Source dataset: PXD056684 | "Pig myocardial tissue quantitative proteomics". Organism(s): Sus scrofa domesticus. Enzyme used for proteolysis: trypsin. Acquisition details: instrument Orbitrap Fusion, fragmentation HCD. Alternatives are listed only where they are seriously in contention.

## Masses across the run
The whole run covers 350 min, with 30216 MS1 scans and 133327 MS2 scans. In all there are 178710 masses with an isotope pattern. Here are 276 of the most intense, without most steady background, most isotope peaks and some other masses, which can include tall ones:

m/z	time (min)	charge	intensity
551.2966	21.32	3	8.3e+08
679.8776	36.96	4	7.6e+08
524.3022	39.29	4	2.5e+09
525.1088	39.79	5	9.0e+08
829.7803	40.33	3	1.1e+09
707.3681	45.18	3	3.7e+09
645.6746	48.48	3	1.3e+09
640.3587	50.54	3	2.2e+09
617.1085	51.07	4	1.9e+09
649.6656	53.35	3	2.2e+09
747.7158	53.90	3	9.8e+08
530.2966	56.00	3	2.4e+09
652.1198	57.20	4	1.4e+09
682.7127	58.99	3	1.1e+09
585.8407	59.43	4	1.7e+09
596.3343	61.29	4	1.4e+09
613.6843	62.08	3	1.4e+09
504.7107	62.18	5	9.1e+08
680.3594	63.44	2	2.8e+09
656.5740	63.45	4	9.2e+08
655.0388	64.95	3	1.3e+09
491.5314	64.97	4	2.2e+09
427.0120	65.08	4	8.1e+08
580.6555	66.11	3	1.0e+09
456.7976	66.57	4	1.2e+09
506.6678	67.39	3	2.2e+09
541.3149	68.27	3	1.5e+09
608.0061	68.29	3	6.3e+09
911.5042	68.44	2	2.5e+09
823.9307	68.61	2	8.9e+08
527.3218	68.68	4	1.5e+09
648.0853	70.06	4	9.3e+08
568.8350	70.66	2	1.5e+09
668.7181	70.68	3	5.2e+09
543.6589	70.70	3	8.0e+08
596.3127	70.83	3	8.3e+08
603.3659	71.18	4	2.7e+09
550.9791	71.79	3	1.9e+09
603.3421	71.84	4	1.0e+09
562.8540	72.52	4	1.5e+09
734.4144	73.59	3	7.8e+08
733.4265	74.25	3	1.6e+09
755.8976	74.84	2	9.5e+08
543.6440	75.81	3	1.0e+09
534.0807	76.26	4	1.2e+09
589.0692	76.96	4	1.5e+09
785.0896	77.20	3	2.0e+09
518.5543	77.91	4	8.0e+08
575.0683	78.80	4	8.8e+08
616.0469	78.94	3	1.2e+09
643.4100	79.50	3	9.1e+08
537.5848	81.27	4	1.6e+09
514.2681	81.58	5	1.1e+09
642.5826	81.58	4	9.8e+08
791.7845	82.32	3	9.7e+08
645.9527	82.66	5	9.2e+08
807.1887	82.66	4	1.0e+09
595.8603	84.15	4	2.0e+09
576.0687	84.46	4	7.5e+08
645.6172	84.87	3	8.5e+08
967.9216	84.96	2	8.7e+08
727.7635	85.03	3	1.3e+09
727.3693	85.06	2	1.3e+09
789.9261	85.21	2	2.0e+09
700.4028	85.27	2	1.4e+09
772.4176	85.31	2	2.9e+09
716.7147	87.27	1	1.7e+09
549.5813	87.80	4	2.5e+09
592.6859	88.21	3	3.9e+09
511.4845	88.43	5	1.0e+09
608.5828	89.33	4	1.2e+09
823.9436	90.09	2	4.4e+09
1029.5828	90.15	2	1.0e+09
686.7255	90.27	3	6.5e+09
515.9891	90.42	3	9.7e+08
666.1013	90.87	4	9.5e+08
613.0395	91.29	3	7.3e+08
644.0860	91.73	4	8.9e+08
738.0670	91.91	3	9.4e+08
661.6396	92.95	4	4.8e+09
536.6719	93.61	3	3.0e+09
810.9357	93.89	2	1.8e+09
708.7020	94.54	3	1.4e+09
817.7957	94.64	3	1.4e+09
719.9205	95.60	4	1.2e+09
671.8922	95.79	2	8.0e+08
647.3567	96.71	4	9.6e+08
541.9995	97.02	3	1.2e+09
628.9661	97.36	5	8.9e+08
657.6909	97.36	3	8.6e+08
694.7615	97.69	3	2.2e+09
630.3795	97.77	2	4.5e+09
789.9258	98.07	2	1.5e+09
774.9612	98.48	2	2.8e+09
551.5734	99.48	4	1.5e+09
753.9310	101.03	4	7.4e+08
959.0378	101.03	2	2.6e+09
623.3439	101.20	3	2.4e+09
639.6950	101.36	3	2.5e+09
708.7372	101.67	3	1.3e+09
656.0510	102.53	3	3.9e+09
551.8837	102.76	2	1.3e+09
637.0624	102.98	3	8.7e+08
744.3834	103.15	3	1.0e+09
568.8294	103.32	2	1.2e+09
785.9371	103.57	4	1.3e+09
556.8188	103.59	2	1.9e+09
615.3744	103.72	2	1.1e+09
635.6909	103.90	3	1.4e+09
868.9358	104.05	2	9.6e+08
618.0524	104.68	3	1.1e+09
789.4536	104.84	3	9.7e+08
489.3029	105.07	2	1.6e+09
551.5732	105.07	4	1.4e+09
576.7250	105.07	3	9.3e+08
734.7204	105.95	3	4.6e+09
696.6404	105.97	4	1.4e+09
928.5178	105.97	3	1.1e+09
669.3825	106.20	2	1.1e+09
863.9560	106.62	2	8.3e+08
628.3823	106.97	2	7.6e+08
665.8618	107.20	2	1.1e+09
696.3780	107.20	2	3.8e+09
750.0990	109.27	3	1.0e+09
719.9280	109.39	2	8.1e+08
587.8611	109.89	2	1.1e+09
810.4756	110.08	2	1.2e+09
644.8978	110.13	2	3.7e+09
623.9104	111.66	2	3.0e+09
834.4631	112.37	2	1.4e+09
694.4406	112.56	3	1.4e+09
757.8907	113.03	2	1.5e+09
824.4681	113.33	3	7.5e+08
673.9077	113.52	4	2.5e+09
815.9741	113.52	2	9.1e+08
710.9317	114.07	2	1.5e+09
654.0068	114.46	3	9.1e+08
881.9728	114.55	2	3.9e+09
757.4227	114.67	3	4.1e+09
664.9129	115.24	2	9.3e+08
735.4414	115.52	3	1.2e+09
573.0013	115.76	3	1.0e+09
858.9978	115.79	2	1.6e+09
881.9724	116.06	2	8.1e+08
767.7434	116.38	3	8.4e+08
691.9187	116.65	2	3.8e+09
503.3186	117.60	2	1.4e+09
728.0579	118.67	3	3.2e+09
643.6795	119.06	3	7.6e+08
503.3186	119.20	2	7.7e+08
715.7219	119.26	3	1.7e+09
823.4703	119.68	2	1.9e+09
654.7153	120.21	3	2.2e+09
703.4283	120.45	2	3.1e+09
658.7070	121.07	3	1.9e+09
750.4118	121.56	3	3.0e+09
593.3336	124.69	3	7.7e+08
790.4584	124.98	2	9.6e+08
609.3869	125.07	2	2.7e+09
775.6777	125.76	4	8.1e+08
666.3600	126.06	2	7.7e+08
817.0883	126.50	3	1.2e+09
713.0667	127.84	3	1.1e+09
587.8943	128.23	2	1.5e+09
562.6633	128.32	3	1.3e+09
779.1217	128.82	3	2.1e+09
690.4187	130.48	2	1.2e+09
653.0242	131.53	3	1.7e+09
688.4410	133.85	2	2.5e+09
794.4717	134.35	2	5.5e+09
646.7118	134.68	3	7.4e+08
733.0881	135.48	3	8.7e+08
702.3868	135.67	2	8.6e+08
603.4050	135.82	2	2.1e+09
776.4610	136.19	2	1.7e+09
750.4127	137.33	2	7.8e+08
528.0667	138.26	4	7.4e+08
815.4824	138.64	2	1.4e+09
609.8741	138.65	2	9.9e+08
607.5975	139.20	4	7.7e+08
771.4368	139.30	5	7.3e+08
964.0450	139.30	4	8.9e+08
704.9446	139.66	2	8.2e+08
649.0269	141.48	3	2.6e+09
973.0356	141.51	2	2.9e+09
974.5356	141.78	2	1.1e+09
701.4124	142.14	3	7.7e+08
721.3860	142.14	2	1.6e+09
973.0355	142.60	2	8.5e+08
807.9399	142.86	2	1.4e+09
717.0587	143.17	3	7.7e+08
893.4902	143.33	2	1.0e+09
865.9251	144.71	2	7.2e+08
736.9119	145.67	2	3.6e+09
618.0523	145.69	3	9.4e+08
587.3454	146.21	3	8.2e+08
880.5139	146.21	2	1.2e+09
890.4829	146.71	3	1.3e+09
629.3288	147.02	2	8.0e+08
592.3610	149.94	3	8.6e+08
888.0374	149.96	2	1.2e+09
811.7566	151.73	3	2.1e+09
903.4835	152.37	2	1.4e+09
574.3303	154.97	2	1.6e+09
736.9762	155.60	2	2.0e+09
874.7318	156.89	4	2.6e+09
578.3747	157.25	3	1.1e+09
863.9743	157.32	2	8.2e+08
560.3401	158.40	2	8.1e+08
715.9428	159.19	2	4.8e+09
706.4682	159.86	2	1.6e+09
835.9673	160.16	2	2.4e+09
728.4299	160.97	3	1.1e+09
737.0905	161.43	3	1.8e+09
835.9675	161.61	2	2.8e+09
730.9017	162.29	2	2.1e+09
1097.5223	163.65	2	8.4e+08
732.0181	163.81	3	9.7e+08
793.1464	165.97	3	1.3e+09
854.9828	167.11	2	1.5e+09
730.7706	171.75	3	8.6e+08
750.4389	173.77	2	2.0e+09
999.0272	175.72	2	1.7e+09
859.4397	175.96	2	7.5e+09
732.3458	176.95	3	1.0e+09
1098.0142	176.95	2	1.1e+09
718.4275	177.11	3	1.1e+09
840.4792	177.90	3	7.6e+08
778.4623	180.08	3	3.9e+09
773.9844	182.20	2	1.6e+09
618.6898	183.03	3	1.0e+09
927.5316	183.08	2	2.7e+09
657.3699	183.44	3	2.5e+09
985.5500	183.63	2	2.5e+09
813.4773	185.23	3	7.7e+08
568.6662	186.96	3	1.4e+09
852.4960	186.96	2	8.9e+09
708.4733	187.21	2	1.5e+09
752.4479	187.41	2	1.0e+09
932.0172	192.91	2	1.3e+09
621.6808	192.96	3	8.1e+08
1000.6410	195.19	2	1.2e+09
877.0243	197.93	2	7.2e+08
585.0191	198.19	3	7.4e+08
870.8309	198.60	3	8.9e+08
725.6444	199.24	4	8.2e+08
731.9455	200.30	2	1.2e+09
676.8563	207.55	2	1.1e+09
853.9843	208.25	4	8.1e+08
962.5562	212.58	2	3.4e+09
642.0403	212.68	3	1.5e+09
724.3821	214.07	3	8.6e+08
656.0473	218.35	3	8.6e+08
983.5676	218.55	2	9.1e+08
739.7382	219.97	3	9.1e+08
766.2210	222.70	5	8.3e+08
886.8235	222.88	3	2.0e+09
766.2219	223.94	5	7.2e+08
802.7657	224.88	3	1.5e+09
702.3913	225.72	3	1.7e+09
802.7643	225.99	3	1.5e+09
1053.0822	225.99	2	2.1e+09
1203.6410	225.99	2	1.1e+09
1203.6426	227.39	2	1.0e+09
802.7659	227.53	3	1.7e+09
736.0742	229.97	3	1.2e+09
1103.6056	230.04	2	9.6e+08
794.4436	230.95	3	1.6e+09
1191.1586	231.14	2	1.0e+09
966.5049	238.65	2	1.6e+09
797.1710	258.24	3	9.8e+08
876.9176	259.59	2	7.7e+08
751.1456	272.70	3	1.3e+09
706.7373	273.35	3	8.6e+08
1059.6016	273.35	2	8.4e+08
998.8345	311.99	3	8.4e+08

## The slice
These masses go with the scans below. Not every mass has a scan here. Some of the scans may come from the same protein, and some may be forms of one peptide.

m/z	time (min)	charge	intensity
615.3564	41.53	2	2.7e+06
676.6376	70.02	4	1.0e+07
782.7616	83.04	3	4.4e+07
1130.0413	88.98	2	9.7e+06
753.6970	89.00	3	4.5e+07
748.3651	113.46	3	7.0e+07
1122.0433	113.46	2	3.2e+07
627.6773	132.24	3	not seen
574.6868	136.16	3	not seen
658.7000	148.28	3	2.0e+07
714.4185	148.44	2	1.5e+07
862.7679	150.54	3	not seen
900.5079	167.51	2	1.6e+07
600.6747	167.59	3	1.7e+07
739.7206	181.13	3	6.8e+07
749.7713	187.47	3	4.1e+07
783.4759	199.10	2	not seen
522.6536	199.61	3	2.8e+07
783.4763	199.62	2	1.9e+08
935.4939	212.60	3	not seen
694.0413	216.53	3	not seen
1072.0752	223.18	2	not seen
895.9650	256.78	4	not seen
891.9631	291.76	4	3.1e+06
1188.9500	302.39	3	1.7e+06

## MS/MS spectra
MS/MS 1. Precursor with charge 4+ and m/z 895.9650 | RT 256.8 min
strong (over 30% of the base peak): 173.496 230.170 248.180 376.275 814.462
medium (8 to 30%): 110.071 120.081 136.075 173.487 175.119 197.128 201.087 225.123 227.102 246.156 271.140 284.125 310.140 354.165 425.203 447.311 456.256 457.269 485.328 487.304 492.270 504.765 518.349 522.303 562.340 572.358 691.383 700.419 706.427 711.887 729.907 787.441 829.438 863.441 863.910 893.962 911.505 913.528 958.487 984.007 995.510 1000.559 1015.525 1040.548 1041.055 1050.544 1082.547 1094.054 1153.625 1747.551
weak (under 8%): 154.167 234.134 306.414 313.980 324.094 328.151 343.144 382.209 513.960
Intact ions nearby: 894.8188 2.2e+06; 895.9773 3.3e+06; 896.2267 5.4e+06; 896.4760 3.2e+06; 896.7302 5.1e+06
Proposed peptide: (+229.16)-AALSAGNVSPETIDSVIVGNVM(+15.99)QSSSDAIYLAR
Probability: 90%
Runners-up: none
Source protein: Acetyl-CoA acyltransferase 2 (ACAA2, A0A8D0NUH5)
Peak labels:
y1 +R 175.119
y2 +A 246.156
y4 +YL 522.303
y6 +AI 706.427
y9 +SSD 995.510
y10 +S 1082.547
b3 +(+229.16)-AAL 485.328
b4 +S 572.358
b6 +AG 700.419
b7 +N 814.462
b8 +V 913.528
b9 +S 1000.559
int(GNV) 271.140
int(PET-H2O) 310.140
int(PET) 328.151
immonium Y 136.075
intact tag 230.170

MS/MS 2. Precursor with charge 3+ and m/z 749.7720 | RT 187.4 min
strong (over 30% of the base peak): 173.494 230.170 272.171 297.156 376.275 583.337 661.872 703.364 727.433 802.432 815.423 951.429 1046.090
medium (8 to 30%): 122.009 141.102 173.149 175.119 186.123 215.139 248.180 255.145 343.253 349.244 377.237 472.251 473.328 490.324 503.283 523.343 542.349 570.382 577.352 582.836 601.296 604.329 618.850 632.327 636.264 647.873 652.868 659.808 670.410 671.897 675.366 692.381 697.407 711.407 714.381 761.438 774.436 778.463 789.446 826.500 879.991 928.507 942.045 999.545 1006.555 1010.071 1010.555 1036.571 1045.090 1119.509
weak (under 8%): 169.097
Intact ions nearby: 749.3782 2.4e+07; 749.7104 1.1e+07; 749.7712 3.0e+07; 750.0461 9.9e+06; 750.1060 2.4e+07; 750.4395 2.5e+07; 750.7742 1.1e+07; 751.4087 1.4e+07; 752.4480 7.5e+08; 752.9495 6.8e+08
Proposed peptide: (+229.16)-FISDK(+229.16)DASVVGFFK(+229.16)
Probability: 99%
Runners-up: none
Source protein: Protein disulfide-isomerase (grp-58, E1CAJ5)
Peak labels:
y1 +K(+229.16) 376.275
y2 +F 523.343
y3 +F 670.410
y4 +G 727.433
y5 +V 826.500
y10++ 778.463
b1 +(+229.16)-F 377.237
b2 +I 490.324
b3 +S 577.352
b4 +D 692.381
b6++ +K(+229.16)D 582.836
b8++ +AS 661.872
b9++ +V 711.407
b11++ +VG 789.446
b8-H2O++ 652.868
a1 349.244
intact tag 230.170
b6++ isotope 583.337

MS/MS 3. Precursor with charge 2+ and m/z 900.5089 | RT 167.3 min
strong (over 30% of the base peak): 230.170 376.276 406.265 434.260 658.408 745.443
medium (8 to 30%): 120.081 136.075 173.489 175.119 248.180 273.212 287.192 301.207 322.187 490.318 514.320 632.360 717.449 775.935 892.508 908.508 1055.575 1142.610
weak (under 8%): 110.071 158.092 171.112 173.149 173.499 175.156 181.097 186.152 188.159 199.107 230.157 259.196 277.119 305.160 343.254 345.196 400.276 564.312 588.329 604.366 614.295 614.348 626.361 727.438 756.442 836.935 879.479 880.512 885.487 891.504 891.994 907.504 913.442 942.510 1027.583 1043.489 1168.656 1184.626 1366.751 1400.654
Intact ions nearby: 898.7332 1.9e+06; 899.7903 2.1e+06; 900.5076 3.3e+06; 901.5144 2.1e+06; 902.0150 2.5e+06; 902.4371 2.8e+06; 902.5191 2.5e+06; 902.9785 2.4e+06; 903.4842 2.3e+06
Proposed peptide: (+229.16)-GFPTIYFSPANK(+229.16)
Probability: 99%
Runners-up: none
Source protein: Protein disulfide-isomerase (grp-58, E1CAJ5)
Peak labels:
y1 +K(+229.16) 376.276
y2 +N 490.318
y4 +PA 658.408
y6 +FS 892.508
y8 +IY 1168.656
y10 +PT 1366.751
b1 +(+229.16)-G 287.192
b2 +F 434.260
b4 +PT 632.360
b5 +I 745.443
b6 +Y 908.508
b7 +F 1055.575
b8 +S 1142.610
b4-H2O 614.348
b5-H2O 727.438
a1 259.196
a2 406.265
a4 604.366
a5 717.449
a6 880.512
a7 1027.583
parent-H2O++ 891.504
parent-NH3++ 891.994
int(PT-CO) 171.112
int(PT-H2O) 181.097
int(PT) 199.107
immonium F 120.081
immonium Y 136.075
intact tag 230.170
Likely interfering peptide: (+229.16)-AVNLEEGIEYEFR [z=2] - y1 175.119, y2 322.187, b2 400.276, b3 514.320, y4 614.295, b5 756.442, b6 885.487, y7 913.442, b7 942.510

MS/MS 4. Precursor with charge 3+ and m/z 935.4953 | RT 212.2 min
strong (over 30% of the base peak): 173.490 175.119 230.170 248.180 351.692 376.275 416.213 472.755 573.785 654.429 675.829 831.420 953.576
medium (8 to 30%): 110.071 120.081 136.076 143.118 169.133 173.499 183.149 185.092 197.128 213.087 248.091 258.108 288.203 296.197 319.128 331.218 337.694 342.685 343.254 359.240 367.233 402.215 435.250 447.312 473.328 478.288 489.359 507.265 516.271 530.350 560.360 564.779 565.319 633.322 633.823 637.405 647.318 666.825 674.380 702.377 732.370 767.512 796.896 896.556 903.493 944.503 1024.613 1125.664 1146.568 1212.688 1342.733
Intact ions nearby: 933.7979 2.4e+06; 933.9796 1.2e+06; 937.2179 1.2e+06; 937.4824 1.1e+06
Proposed peptide: (+229.16)-TFSHELSDFGLESTAGEIPVVAIR
Probability: 99%
Runners-up: none
Source protein: Protein disulfide-isomerase (grp-58, E1CAJ5)
Peak labels:
y1 +R 175.119
y2 +I 288.203
y3 +A 359.240
y6 +PVV 654.429
y7 +I 767.512
y8 +E 896.556
y9 +G 953.576
y10 +A 1024.613
y11 +T 1125.664
y12 +S 1212.688
b1 +(+229.16)-T 331.218
b2 +F 478.288
b3 +S 565.319
b4 +H 702.377
b4++ 351.692
b5 +E 831.420
b5++ 416.213
b6 +L 944.503
b6++ 472.755
b7++ +S 516.271
b8 +D 1146.568
b8++ 573.785
b9++ +F 647.318
b10++ +G 675.829
b11++ +L 732.370
b12++ +E 796.896
y6-NH3 637.405
b4-H2O++ 342.685
b7-H2O++ 507.265
b8-H2O++ 564.779
b10-H2O++ 666.825
a4 674.380
int(PV-CO) 169.133
int(PV) 197.128
int(AGE) 258.108
int(PVV) 296.197
int(PVVA) 367.233
immonium H 110.071
immonium F 120.081
intact tag 230.170

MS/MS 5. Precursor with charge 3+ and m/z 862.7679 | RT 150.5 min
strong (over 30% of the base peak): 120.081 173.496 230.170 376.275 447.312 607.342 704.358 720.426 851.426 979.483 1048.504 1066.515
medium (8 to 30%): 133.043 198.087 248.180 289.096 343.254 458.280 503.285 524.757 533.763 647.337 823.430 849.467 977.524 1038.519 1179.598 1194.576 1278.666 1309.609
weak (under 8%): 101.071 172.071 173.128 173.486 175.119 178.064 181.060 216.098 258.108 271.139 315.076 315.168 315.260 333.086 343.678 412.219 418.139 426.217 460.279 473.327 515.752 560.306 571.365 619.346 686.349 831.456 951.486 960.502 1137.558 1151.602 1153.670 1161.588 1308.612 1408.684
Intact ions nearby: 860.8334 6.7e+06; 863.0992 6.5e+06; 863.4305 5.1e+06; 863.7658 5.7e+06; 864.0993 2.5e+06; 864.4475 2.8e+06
Proposed peptide: (+229.16)-LC(+57.02)GSGFQSIVNGC(+57.02)QEIC(+57.02)AK(+229.16)
Probability: 99%
Runners-up: none
Source protein: Acetyl-CoA acyltransferase 2 (ACAA2, A0A8D0NUH5)
Peak labels:
y1 +K(+229.16) 376.275
y2 +A 447.312
y3 +C(+57.02) 607.342
y4 +I 720.426
y5 +E 849.467
y6 +Q 977.524
y7 +C(+57.02) 1137.558
y8 +G 1194.576
y9 +N 1308.612
b1 +(+229.16)-L 343.254
b2 +C(+57.02) 503.285
b3 +G 560.306
b4 +S 647.337
b5 +G 704.358
b6 +F 851.426
b7 +Q 979.483
b8 +S 1066.515
b9 +I 1179.598
b10 +V 1278.666
y5-H2O 831.456
y6-NH3 960.502
b5-H2O 686.349
b8-H2O 1048.504
b9-H2O 1161.588
a1 315.260
a4 619.346
a6 823.430
a7 951.486
a8 1038.519
a9 1151.602
int(NG) 172.071
int(QS-H2O) 198.087
int(QS) 216.098
int(QE) 258.108
int(VNG) 271.139
int(C(+57.02)Q) 289.096
int(C(+57.02)QE) 418.139
immonium Q 101.071
immonium F 120.081
immonium C(cam) 133.043
intact tag 230.170

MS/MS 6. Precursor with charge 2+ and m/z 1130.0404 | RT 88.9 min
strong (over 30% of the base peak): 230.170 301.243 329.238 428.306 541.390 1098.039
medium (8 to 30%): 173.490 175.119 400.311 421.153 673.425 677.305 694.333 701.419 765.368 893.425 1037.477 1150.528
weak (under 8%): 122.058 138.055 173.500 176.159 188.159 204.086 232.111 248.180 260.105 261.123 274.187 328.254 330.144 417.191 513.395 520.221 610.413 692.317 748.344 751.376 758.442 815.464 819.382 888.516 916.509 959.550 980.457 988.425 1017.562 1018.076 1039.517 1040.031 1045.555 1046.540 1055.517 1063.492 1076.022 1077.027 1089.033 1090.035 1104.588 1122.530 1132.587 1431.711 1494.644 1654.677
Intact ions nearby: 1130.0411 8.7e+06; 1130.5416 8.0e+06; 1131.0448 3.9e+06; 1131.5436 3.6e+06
Proposed peptide: (+229.16)-VVLC(+57.02)GGTESM(+15.99)SQAPYC(+57.02)VR
Probability: 99%
Runners-up: none
Source protein: Acetyl-CoA acyltransferase 2 (ACAA2, A0A8D0NUH5)
Peak labels:
y1 +R 175.119
y2 +V 274.187
y5 +PYC(+57.02) 694.333
y6 +A 765.368
y7 +Q 893.425
y8 +S 980.457
b1 +(+229.16)-V 329.238
b2 +V 428.306
b3 +L 541.390
b4 +C(+57.02) 701.419
b5 +G 758.442
b6 +G 815.464
b7 +T 916.509
b8 +E 1045.555
b9 +S 1132.587
y3-NH3 417.191
y5-NH3 677.305
y6-NH3 748.344
y9-CH4SO 1063.492
y10-CH4SO 1150.528
a1 301.243
a2 400.311
a3 513.395
a4 673.425
a7 888.516
a8 1017.562
a9 1104.588
parent-CH4SO++ 1098.039
int(C(+57.02)V-CO) 232.111
int(C(+57.02)V) 260.105
int(PY) 261.123
int(PYC(+57.02)) 421.153
int(PYC(+57.02)V) 520.221
intact tag 230.170

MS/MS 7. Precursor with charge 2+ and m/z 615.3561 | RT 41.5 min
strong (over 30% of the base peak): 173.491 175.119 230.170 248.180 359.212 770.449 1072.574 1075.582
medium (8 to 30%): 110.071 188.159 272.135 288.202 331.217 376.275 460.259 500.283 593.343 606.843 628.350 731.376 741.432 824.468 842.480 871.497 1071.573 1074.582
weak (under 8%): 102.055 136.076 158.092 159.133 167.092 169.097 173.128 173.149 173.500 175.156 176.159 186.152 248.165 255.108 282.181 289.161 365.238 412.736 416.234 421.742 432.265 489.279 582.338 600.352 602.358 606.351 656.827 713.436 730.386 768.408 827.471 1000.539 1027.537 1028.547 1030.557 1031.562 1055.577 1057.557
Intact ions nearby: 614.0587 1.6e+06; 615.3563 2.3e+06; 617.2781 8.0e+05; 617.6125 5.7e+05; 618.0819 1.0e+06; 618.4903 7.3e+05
Proposed peptide: (+229.16)-ETPALTVNR
Probability: 99%
Runners-up: none
Source protein: Acetyl-CoA acyltransferase 2 (ACAA2, A0A8D0NUH5)
Peak labels:
y1 +R 175.119
y2 +N 289.161
y4 +TV 489.279
y5 +L 602.358
y7 +PA 770.449
y8 +T 871.497
b1 +(+229.16)-E 359.212
b2 +T 460.259
b4 +PA 628.350
b5 +L 741.432
b6 +T 842.480
y1-NH3 158.092
y2-NH3 272.135
b6-H2O 824.468
a1 331.217
a2 432.265
a4 600.352
a5 713.436
parent-H2O++ 606.351
parent-NH3++ 606.843
int(PAL) 282.181
immonium E 102.055
intact tag 230.170

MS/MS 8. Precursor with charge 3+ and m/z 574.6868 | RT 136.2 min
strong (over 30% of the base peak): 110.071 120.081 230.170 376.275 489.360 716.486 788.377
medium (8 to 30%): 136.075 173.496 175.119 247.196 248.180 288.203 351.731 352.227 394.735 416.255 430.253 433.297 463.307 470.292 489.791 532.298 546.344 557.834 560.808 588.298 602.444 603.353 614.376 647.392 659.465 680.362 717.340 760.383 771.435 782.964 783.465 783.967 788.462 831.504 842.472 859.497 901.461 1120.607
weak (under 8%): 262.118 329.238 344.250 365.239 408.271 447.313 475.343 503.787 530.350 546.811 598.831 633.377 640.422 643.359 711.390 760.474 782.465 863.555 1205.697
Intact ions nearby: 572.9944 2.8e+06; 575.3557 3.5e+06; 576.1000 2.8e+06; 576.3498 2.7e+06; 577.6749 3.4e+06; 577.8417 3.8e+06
Proposed peptide: (+229.16)-RTPFGAFGGLLK(+229.16)
Probability: 99%
Runners-up: none
Source protein: Acetyl-CoA acyltransferase 2 (ACAA2, A0A8D0NUH5)
Peak labels:
y1 +K(+229.16) 376.275
y2 +L 489.360
y3 +L 602.444
y4 +G 659.465
y5 +G 716.486
y6 +F 863.555
b5 788.462
b5++ 394.735
b6 +A 859.497
b6++ 430.253
b7++ +F 503.787
b8++ +G 532.298
b9 +G 1120.607
b9++ 560.808
b2-NH3 470.292
b5-NH3 771.435
b6-NH3 842.472
a6 831.504
int(FGG) 262.118
immonium F 120.081
intact tag 230.170

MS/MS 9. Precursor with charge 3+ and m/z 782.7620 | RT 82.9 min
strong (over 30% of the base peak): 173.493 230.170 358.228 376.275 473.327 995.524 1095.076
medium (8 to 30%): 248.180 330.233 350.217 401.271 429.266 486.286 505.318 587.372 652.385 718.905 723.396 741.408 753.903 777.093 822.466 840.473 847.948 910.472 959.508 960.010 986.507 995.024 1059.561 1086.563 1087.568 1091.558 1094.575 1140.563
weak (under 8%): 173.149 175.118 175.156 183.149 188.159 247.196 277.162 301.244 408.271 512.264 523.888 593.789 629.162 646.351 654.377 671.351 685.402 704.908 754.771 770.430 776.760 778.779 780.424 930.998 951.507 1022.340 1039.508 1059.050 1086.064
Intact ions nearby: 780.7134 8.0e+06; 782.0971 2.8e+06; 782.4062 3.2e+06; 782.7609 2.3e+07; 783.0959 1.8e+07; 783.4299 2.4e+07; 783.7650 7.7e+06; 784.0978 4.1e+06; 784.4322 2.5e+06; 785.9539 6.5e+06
Proposed peptide: (+229.16)-QAGPASVPLRTEEEFEK(+229.16)
Probability: 99%
Runners-up: none
Source protein: Protein disulfide-isomerase (grp-58, E1CAJ5)
Peak labels:
y1 +K(+229.16) 376.275
y2 +E 505.318
y3 +F 652.385
y5 +EE 910.472
y6 +E 1039.508
y7 +T 1140.563
y10++ +PLR 753.903
y14++ 930.998
y15++ +G 959.508
y16++ +A 995.024
b1 +(+229.16)-Q 358.228
b2 +A 429.266
b3 +G 486.286
b5 +PA 654.377
b6 +S 741.408
b7 +V 840.473
b12++ 718.905
b14++ +EE 847.948
y16-NH3++ 986.507
b6-H2O 723.396
b7-H2O 822.466
a1 330.233
a2 401.271
parent-H2O+++ 776.760
intact tag 230.170
parent-H2O+++ isotope 777.093
y16++ isotope 995.524

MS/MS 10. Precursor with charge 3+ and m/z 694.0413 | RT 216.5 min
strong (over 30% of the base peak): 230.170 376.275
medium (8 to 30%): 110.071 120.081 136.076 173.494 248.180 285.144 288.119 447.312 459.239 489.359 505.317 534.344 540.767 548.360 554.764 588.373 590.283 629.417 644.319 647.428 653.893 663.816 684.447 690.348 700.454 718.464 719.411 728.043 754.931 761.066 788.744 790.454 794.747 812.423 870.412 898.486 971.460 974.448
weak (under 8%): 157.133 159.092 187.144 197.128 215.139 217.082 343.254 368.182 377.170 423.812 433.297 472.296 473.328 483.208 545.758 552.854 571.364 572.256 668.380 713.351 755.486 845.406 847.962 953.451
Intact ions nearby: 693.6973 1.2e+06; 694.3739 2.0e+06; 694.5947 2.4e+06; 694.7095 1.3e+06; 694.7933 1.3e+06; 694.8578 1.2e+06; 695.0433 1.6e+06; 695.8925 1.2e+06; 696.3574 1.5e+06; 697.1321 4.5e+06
Proposed peptide: (+229.16)-DLLLAYYDVDYEK(+229.16) as its M+2 isotope
Probability: 99%
Runners-up: none
Source protein: Protein disulfide-isomerase (grp-58, E1CAJ5)
Peak labels:
y1 +K(+229.16) 376.275
y2 +E 505.317
y3 +Y 668.380
b3 +(+229.16)-DLL 571.364
b4 +L 684.447
b5 +A 755.486
immonium Y 136.076
intact tag 230.170

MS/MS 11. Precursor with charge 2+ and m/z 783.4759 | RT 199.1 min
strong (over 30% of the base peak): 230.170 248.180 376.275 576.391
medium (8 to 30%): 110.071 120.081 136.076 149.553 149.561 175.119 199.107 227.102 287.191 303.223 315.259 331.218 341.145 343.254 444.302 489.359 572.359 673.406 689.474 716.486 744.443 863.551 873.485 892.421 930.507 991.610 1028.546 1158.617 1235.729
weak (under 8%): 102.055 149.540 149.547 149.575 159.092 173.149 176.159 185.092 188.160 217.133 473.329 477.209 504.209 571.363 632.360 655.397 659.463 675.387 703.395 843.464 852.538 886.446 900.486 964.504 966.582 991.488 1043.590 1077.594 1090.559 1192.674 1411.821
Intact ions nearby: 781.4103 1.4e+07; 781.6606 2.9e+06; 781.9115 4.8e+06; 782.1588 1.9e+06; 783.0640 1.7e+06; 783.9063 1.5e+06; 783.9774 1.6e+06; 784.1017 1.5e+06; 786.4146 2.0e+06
Compared with scan 8, this peptide measures about 156.10 Da lighter. Recurring here: scan 8's y1, y2, y4, y5 and y6. Shifted by that mass: that scan's b5 to 632.360 (b4 here), b6 to 703.395 (b5 here), b9 to 964.504 (b8 here).
Proposed peptide: (+229.16)-TPFGAFGGLLK(+229.16)
Probability: 99%
Runners-up: none
Source protein: Acetyl-CoA acyltransferase 2 (ACAA2, A0A8D0NUH5)
Peak labels:
y1 +K(+229.16) 376.275
y2 +L 489.359
y4 +GL 659.463
y5 +G 716.486
y6 +F 863.551
y8 +GA 991.610
y10 +PF 1235.729
b1 +(+229.16)-T 331.218
b4 +PFG 632.360
b5 +A 703.395
b8 +FGG 964.504
b9 +L 1077.594
a1 303.223
immonium F 120.081
intact tag 230.170
Likely interfering peptide: (+229.16)-ITQTAEGLDPENYLSIK(+229.16) [z=3] - b2 444.302, b3 572.359, y3 576.391, b4 673.406, y4 689.474, b5 744.443, y5 852.538, b6 873.485, b7 930.507, y6 966.582, b8 1043.590, b9 1158.617, y8 1192.674

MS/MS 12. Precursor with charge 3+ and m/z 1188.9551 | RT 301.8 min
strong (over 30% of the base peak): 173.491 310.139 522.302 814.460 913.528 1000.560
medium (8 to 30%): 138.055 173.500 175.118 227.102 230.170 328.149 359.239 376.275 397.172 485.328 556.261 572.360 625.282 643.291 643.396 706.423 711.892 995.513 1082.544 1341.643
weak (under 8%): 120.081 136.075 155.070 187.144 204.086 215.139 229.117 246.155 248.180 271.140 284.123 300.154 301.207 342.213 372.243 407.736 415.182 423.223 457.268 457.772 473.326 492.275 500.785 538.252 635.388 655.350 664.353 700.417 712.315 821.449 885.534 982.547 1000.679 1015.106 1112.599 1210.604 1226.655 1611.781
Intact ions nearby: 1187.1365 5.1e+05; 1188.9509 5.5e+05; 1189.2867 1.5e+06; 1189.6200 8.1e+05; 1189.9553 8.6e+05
Against scan 1, this peptide measures about 15.99 Da lighter. Recurring here: that scan's b8, b9, y1, y2, y4, y6, y9 and y10.
Proposed peptide: (+229.16)-AALSAGNVSPETIDSVIVGNVMQSSSDAIYLAR
Probability: 99%
Runners-up: none
Source protein: Acetyl-CoA acyltransferase 2 (ACAA2, A0A8D0NUH5)
Peak labels:
y1 +R 175.118
y2 +A 246.155
y3 +L 359.239
y4 +Y 522.302
y5 +I 635.388
y6 +A 706.423
y7 +D 821.449
y9 +SS 995.513
y10 +S 1082.544
y11 +Q 1210.604
y12 +M 1341.643
y15 +GNV 1611.781
b1 +(+229.16)-A 301.207
b2 +A 372.243
b3 +L 485.328
b4 +S 572.360
b5 +A 643.396
b6 +G 700.417
b7 +N 814.460
b8 +V 913.528
b9 +S 1000.560
b11 +PE 1226.655
y3-NH3 342.213
b9-H2O 982.547
a8 885.534
int(TI-CO) 187.144
int(TI) 215.139
int(PE) 227.102
int(ID) 229.117
int(GNV) 271.140
int(DAI) 300.154
int(PET-H2O) 310.139
int(PET) 328.149
int(SPET) 415.182
int(PETID) 556.261
int(PETIDS) 643.291
immonium Y 136.075
intact tag 230.170

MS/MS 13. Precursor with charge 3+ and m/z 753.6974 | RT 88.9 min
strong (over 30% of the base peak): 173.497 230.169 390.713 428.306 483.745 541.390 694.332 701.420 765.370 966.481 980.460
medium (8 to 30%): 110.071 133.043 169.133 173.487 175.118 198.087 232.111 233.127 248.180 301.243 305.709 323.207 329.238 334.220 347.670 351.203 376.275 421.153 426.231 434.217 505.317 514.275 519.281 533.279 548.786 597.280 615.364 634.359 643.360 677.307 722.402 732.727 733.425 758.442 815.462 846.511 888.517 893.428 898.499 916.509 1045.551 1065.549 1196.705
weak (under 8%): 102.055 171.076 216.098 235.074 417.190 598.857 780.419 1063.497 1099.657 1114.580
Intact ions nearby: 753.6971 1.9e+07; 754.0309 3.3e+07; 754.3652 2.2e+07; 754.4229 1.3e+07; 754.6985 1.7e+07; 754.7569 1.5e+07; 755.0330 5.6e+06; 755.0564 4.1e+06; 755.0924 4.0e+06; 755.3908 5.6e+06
The same neutral mass as scan 6, in a different charge state and at about the same time. Recurring here: that scan's b6, b7, b8, y1, y5, y6, y7 and y8.
Proposed peptide: (+229.16)-VVLC(+57.02)GGTESM(+15.99)SQAPYC(+57.02)VR
Probability: 99%
Runners-up: none
Source protein: Acetyl-CoA acyltransferase 2 (ACAA2, A0A8D0NUH5)
Peak labels:
y1 +R 175.118
y3 +C(+57.02)V 434.217
y4 +Y 597.280
y5 +P 694.332
y5++ 347.670
y6 +A 765.370
y7 +Q 893.428
y8 +S 980.460
b1 +(+229.16)-V 329.238
b2 +V 428.306
b3 +L 541.390
b4 +C(+57.02) 701.420
b5 +G 758.442
b6 +G 815.462
b7 +T 916.509
b8 +E 1045.551
y3-NH3 417.190
y5-NH3 677.307
y9-CH4SO 1063.497
b7-H2O 898.499
b9-H2O 1114.580
a1 301.243
a7 888.517
int(SQ-H2O) 198.087
int(SQ) 216.098
int(SM(+15.99)) 235.074
int(PYC(+57.02)) 421.153
immonium E 102.055
immonium C(cam) 133.043
intact tag 230.169
Likely interfering peptide: (+229.16)-AGVGEHADVPGPVIVEEK(+229.16) [z=3] - y1 376.275, y2 505.317, y3 634.359, b5 643.360, y4 733.425, b6 780.419, y5 846.511, b8 966.481, b9 1065.549, y8 1099.657, y9 1196.705

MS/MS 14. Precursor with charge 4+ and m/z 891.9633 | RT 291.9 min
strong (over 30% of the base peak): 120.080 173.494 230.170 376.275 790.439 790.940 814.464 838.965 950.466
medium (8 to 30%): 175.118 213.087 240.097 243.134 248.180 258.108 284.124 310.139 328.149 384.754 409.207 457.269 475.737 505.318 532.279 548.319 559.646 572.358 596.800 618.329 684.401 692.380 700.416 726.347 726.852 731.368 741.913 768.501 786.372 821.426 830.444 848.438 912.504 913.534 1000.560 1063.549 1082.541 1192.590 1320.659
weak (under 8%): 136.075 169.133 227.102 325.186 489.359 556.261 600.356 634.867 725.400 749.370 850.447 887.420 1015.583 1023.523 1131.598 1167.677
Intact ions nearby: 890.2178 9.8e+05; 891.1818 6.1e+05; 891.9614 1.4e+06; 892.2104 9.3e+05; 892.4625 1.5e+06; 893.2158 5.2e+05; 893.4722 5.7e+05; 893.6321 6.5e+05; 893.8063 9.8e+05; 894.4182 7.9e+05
The same neutral mass as scan 12, at another charge, but 10 min earlier. Shared peaks include that scan's b4, b6, b7, b8, b9, y1 and y10.
Proposed peptide: (+229.16)-AALSAGNVSPETIDSVIVGNVMQSSSDAIYLAR
Probability: 60%
Runners-up: anything else, 40%
Source protein: Acetyl-CoA acyltransferase 2 (ACAA2, A0A8D0NUH5), if the peptide is right
Peak labels:
y1 +R 175.118
y10 1082.541
b4 572.358
b6 +AG 700.416
b7 +N 814.464
b8 +V 913.534
b9 +S 1000.560
y11-H2O 1192.590
y11-H2O++ 596.800
immonium Y 136.075
intact tag 230.170

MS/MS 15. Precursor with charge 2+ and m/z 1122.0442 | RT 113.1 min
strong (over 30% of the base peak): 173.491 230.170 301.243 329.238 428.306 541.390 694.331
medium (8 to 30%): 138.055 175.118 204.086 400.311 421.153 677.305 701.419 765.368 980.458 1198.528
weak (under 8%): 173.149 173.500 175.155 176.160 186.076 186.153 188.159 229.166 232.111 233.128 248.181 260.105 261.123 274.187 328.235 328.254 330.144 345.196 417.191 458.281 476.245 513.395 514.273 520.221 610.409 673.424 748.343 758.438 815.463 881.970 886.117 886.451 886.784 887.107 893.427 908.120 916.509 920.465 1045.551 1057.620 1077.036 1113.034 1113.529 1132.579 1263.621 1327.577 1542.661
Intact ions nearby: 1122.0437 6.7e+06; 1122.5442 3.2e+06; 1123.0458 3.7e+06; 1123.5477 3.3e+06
Compared with scan 6, the neutral mass is about 15.99 Da lighter. Shared peaks include scan 6's b8, b9, y1, y2, y5, y6, y7 and y8.
Proposed peptide: (+229.16)-VVLC(+57.02)GGTESMSQAPYC(+57.02)VR
Probability: 99%
Runners-up: none
Source protein: Acetyl-CoA acyltransferase 2 (ACAA2, A0A8D0NUH5)
Peak labels:
y1 +R 175.118
y2 +V 274.187
y5 +PYC(+57.02) 694.331
y6 +A 765.368
y7 +Q 893.427
y8 +S 980.458
y10 +SM 1198.528
y11 +E 1327.577
y14 +GGT 1542.661
b1 +(+229.16)-V 329.238
b2 +V 428.306
b3 +L 541.390
b4 +C(+57.02) 701.419
b5 +G 758.438
b6 +G 815.463
b7 +T 916.509
b8 +E 1045.551
b9 +S 1132.579
b10 +M 1263.621
y3-NH3 417.191
y5-NH3 677.305
y6-NH3 748.343
a1 301.243
a2 400.311
a3 513.395
a4 673.424
parent-H2O++ 1113.034
parent-NH3++ 1113.529
int(C(+57.02)V-CO) 232.111
int(PY-CO) 233.128
int(C(+57.02)V) 260.105
int(PY) 261.123
int(PYC(+57.02)) 421.153
int(PYC(+57.02)V) 520.221
intact tag 230.170

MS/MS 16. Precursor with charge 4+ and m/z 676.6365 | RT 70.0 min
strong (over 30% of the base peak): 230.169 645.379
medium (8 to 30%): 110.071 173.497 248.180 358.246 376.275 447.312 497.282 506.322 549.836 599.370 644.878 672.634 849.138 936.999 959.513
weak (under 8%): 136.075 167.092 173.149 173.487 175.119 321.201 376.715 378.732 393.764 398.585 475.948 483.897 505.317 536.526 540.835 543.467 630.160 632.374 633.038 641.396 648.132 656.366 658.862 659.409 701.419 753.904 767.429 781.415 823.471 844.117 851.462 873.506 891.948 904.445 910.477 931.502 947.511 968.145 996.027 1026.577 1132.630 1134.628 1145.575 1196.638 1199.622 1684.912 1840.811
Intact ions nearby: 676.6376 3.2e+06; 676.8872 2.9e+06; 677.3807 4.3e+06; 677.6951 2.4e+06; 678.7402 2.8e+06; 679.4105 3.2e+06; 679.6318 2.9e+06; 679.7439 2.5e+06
Against scan 9, the neutral mass is about 357.25 Da heavier. Shared peaks include scan 9's y1, y2, y5, y10++ and y15++. Moved by the same mass, divided by the ion's charge: scan 9's b14++ to 1026.577 (b15++ here).
Proposed peptide: (+229.16)-K(+229.16)QAGPASVPLRTEEEFEK(+229.16)
Probability: 99%
Runners-up: none
Source protein: Protein disulfide-isomerase (grp-58, E1CAJ5)
Peak labels:
y1 +K(+229.16) 376.275
y2 +E 505.317
y5 +EEF 910.477
y10++ 753.904
y15++ 959.513
b2++ +(+229.16)-K(+229.16)Q 358.246
b3++ +A 393.764
b6++ +GPA 506.322
b7++ +S 549.836
b8++ +V 599.370
b15++ 1026.577
b7-H2O++ 540.835
intact tag 230.169

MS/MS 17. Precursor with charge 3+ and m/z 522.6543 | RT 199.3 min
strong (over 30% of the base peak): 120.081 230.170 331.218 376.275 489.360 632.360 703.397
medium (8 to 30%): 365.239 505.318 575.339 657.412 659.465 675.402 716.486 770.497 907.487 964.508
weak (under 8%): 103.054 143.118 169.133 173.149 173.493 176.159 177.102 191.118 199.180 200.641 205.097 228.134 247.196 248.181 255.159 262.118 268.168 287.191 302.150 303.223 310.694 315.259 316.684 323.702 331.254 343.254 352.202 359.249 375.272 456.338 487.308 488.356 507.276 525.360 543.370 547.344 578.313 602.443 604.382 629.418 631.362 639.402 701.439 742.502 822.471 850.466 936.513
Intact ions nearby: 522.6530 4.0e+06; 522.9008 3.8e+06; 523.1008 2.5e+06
Same neutral mass as scan 11, in a different charge state and at about the same time. Recurring here: scan 11's b1, b4, b5, b8, y1, y2, y4 and y5.
Proposed peptide: (+229.16)-TPFGAFGGLLK(+229.16)
Probability: 99%
Runners-up: none
Source protein: Acetyl-CoA acyltransferase 2 (ACAA2, A0A8D0NUH5)
Peak labels:
y1 +K(+229.16) 376.275
y2 +L 489.360
y3 +L 602.443
y4 +G 659.465
y5 +G 716.486
b1 +(+229.16)-T 331.218
b3 +PF 575.339
b4 +G 632.360
b5 +A 703.397
b6 +F 850.466
b7 +G 907.487
b8 +G 964.508
y1-NH3 359.249
a1 303.223
a3 547.344
a5 675.402
a6 822.471
a8 936.513
int(FG-CO) 177.102
int(FG) 205.097
int(GGL) 228.134
int(FGG) 262.118
int(PFG) 302.150
immonium F 120.081
intact tag 230.170

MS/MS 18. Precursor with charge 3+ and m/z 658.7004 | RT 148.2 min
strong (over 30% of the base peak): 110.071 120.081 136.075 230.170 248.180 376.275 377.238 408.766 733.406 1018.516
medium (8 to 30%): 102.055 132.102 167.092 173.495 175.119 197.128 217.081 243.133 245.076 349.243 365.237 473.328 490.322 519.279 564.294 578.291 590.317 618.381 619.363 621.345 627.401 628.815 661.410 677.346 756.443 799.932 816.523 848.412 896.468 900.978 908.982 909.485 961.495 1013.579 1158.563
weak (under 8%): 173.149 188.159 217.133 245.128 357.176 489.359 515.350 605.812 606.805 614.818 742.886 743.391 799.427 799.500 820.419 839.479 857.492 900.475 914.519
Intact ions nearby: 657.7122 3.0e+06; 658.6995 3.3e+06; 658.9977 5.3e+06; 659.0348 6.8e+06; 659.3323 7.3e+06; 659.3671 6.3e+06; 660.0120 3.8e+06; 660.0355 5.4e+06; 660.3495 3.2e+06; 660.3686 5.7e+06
Proposed peptide: (+229.16)-FLQDYFDGNLK(+229.16)R
Probability: 99%
Runners-up: none
Source protein: Protein disulfide-isomerase (grp-58, E1CAJ5)
Peak labels:
y1 +R 175.119
y5 816.523
y5++ 408.766
y8++ +YFD 621.345
y10++ +QD 742.886
y11++ +L 799.427
b1 +(+229.16)-F 377.238
b2 +L 490.322
b3 +Q 618.381
b4 +D 733.406
b5 +Y 896.468
b7 +FD 1158.563
y2-NH3 515.350
y5-NH3 799.500
y6-NH3 914.519
a1 349.243
int(LQD) 357.176
immonium F 120.081
immonium Y 136.075
intact tag 230.170
y10++ isotope 743.391
y11++ isotope 799.932

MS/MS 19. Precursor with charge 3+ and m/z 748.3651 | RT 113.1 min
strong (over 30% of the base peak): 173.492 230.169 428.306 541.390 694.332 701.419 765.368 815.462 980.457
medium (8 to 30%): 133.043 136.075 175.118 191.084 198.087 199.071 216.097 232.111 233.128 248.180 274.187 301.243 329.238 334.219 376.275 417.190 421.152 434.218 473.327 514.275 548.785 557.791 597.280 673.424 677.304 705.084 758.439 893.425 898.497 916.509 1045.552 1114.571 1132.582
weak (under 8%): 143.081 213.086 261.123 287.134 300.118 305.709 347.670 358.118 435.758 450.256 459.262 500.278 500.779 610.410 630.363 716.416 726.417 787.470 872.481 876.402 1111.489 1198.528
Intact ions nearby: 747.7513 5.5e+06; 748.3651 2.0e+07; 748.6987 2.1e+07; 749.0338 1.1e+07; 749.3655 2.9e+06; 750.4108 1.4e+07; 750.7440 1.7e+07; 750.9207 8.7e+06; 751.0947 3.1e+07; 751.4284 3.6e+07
Same neutral mass as scan 15, at another charge and at about the same time. Shared peaks include that scan's b9, y1, y2, y5, y6, y7, y8 and y10.
Proposed peptide: (+229.16)-VVLC(+57.02)GGTESMSQAPYC(+57.02)VR
Probability: 99%
Runners-up: none
Source protein: Acetyl-CoA acyltransferase 2 (ACAA2, A0A8D0NUH5)
Peak labels:
y1 +R 175.118
y2 +V 274.187
y3 +C(+57.02) 434.218
y4 +Y 597.280
y5 +P 694.332
y5++ 347.670
y6 +A 765.368
y7 +Q 893.425
y8 +S 980.457
y9 +M 1111.489
y10 +S 1198.528
b1 +(+229.16)-V 329.238
b2 +V 428.306
b3 +L 541.390
b4 +C(+57.02) 701.419
b5 +G 758.439
b6 +G 815.462
b7 +T 916.509
b8 +E 1045.552
b9 +S 1132.582
y3-NH3 417.190
y5-NH3 677.304
y7-NH3 876.402
b7-H2O 898.497
b9-H2O 1114.571
a1 301.243
a4 673.424
a6 787.470
int(SQ-H2O) 198.087
int(SQ) 216.097
int(PY-CO) 233.128
int(PY) 261.123
int(SQA) 287.134
int(PYC(+57.02)) 421.152
immonium C(cam) 133.043
immonium Y 136.075
intact tag 230.169

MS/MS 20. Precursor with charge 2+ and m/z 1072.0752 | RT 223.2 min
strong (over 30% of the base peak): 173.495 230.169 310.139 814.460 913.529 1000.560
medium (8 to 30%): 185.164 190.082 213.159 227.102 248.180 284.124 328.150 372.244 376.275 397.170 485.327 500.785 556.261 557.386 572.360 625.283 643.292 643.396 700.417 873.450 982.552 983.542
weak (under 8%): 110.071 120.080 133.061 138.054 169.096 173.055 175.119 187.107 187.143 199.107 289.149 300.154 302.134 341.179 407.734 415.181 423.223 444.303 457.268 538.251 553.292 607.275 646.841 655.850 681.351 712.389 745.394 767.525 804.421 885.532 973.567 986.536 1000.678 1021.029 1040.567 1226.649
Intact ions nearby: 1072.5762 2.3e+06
Against scan 12, this peptide measures about 1421.71 Da lighter. The peaks in common include that scan's b3, b4, b5, b6, b7, b8, b9 and b11.
Proposed peptide: (+229.16)-AALSAGNVSPETIDSVIVGN
Probability: 99%
Runners-up: none
Source protein: Acetyl-CoA acyltransferase 2 (ACAA2, A0A8D0NUH5)
Peak labels:
y1 +N 133.061
y2 +G 190.082
y3 +V 289.149
b2 +(+229.16)-AA 372.244
b3 +L 485.327
b4 +S 572.360
b5 +A 643.396
b6 +G 700.417
b7 +N 814.460
b8 +V 913.529
b9 +S 1000.560
b11 +PE 1226.649
y2-NH3 173.055
b9-H2O 982.552
b9-NH3 983.542
a8 885.532
int(VS-H2O) 169.096
int(VI-CO) 185.164
int(VS) 187.107
int(PE-CO) 199.107
int(VI) 213.159
int(PE) 227.102
int(DSV-H2O) 284.124
int(DSV) 302.134
int(PET-H2O) 310.139
int(PET) 328.150
int(SPET) 415.181
int(PETID) 556.261
int(PETIDS) 643.292
intact tag 230.169

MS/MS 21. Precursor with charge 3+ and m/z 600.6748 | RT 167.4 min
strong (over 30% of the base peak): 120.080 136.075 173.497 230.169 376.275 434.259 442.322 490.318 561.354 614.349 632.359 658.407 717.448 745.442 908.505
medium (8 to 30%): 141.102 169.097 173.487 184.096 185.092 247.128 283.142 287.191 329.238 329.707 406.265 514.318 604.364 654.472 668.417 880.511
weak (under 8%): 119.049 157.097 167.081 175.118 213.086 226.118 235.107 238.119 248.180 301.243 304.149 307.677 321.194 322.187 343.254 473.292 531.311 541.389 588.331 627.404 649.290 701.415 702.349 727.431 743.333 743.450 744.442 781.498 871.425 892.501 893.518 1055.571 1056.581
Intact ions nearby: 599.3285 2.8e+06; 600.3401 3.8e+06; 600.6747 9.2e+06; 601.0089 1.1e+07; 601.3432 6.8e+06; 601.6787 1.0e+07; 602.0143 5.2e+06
Same neutral mass as scan 3, at another charge and at about the same time. Recurring here: scan 3's b4, b5, b6, b7, y1, y2, y4 and y6.
Proposed peptide: (+229.16)-GFPTIYFSPANK(+229.16)
Probability: 99%
Runners-up: none
Source protein: Protein disulfide-isomerase (grp-58, E1CAJ5)
Peak labels:
y1 +K(+229.16) 376.275
y2 +N 490.318
y3 +A 561.354
y4 +P 658.407
y4++ 329.707
y6 +FS 892.501
b1 +(+229.16)-G 287.191
b2 +F 434.259
b3 +P 531.311
b4 +T 632.359
b5 +I 745.442
b6 +Y 908.505
b7 +F 1055.571
y2-NH3 473.292
y4-NH3++ 321.194
b4-H2O 614.349
b5-H2O 727.431
a2 406.265
a4 604.364
a5 717.448
a6 880.511
int(PA-CO) 141.102
int(SP-CO) 157.097
int(SP-H2O) 167.081
int(PA) 169.097
int(SP) 185.092
int(FS) 235.107
int(PAN) 283.142
immonium F 120.080
immonium Y 136.075
intact tag 230.169
b7 isotope 1056.581

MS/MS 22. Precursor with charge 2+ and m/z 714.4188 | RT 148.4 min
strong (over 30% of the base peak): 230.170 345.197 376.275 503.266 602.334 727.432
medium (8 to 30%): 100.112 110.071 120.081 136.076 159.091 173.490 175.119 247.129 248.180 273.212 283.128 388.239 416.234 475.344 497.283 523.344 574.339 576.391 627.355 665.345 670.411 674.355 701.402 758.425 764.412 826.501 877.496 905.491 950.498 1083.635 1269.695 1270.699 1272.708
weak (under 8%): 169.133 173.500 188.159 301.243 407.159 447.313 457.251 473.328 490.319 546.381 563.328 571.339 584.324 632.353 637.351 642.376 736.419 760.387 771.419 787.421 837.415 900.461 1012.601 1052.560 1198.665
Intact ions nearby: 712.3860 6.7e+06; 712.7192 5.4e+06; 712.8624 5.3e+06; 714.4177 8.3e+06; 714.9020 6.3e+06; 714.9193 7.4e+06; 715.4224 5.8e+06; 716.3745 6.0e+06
Compared with scan 2, the neutral mass is about 819.47 Da lighter. Shared peaks include scan 2's y1, y2, y3, y4 and y5.
Proposed peptide: (+229.16)-DASVVGFFK(+229.16)
Probability: 99%
Runners-up: none
Source protein: Protein disulfide-isomerase (grp-58, E1CAJ5)
Peak labels:
y1 +K(+229.16) 376.275
y2 +F 523.344
y3 +F 670.411
y4 +G 727.432
y5 +V 826.501
y7 +SV 1012.601
y8 +A 1083.635
b1 +(+229.16)-D 345.197
b2 +A 416.234
b3 +S 503.266
b4 +V 602.334
b5 +V 701.402
b6 +G 758.425
b7 +F 905.491
b8 +F 1052.560
b4-H2O 584.324
a2 388.239
a4 574.339
a7 877.496
immonium F 120.081
intact tag 230.170

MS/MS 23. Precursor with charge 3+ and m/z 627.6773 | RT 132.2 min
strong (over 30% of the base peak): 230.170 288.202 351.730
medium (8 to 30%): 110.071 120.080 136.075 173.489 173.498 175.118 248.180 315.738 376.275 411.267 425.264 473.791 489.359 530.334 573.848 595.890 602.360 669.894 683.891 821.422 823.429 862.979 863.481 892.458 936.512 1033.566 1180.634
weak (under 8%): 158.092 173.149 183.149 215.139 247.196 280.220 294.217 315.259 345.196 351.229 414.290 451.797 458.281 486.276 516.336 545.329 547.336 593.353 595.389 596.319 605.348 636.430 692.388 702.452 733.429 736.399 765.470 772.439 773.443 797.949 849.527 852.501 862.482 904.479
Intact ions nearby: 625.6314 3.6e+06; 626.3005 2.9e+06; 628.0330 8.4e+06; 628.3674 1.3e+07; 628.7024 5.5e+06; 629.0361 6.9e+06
Proposed peptide: (+229.16)-DLFSEAHSEFLK(+229.16)
Probability: 99%
Runners-up: none
Source protein: Protein disulfide-isomerase (grp-58, E1CAJ5)
Peak labels:
y1 +K(+229.16) 376.275
y2 +L 489.359
y3 +F 636.430
y4 +E 765.470
y5 +S 852.501
b1 +(+229.16)-D 345.196
b2 +L 458.281
b3 +F 605.348
b5 +SE 821.422
b6 +A 892.458
y6-H2O++ 486.276
immonium H 110.071
immonium F 120.080
intact tag 230.170
Likely interfering peptide: (+229.16)-K(+229.16)DFPLSGYVELR [z=3] - y1 175.118, y2 288.202, b2 702.452, y6 736.399, y7 823.429, b3 849.527, y8 936.512, y9 1033.566, y10 1180.634

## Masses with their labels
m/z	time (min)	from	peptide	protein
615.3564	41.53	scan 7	(+229.16)-ETPALTVNR	ACAA2
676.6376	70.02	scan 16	(+229.16)-K(+229.16)QAGPASVPLRTEEEFEK(+229.16)	grp-58
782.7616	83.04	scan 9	(+229.16)-QAGPASVPLRTEEEFEK(+229.16)	grp-58
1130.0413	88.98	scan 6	(+229.16)-VVLC(+57.02)GGTESM(+15.99)SQAPYC(+57.02)VR	ACAA2
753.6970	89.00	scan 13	(+229.16)-VVLC(+57.02)GGTESM(+15.99)SQAPYC(+57.02)VR	ACAA2
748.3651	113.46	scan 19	(+229.16)-VVLC(+57.02)GGTESMSQAPYC(+57.02)VR	ACAA2
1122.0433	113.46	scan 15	(+229.16)-VVLC(+57.02)GGTESMSQAPYC(+57.02)VR	ACAA2
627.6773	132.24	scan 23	(+229.16)-DLFSEAHSEFLK(+229.16)	grp-58
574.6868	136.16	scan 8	(+229.16)-RTPFGAFGGLLK(+229.16)	ACAA2
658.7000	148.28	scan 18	(+229.16)-FLQDYFDGNLK(+229.16)R	grp-58
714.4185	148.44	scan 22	(+229.16)-DASVVGFFK(+229.16)	grp-58
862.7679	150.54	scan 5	(+229.16)-LC(+57.02)GSGFQSIVNGC(+57.02)QEIC(+57.02)AK(+229.16)	ACAA2
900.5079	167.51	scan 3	(+229.16)-GFPTIYFSPANK(+229.16)	grp-58
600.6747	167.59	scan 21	(+229.16)-GFPTIYFSPANK(+229.16)	grp-58
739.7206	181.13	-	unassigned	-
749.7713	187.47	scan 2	(+229.16)-FISDK(+229.16)DASVVGFFK(+229.16)	grp-58
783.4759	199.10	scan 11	(+229.16)-TPFGAFGGLLK(+229.16)	ACAA2
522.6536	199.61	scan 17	(+229.16)-TPFGAFGGLLK(+229.16)	ACAA2
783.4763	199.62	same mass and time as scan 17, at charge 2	(+229.16)-TPFGAFGGLLK(+229.16)	ACAA2
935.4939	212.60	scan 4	(+229.16)-TFSHELSDFGLESTAGEIPVVAIR	grp-58
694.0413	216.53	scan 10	(+229.16)-DLLLAYYDVDYEK(+229.16) as its M+2 isotope	grp-58
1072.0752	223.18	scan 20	(+229.16)-AALSAGNVSPETIDSVIVGN	ACAA2
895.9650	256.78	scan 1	(+229.16)-AALSAGNVSPETIDSVIVGNVM(+15.99)QSSSDAIYLAR	ACAA2
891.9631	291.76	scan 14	(+229.16)-AALSAGNVSPETIDSVIVGNVMQSSSDAIYLAR (uncertain)	ACAA2, if the peptide is right
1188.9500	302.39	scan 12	(+229.16)-AALSAGNVSPETIDSVIVGNVMQSSSDAIYLAR	ACAA2

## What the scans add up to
- Scans 1, 5, 6, 7, 8, 11, 12, 13, 15, 17, 19 and 20: 7 peptides of Acetyl-CoA acyltransferase 2 (ACAA2, A0A8D0NUH5). These scans cover residues 14-25, 39-71, 82-109 and 113-130 of its 398 residues. Scan 14 may belong here too.
- Scans 2, 3, 4, 9, 10, 16, 18, 21, 22 and 23: 9 peptides of Protein disulfide-isomerase (grp-58, E1CAJ5). These scans cover residues 130-173, 259-271, 306-329, 352-363 and 449-460 of its 505 residues.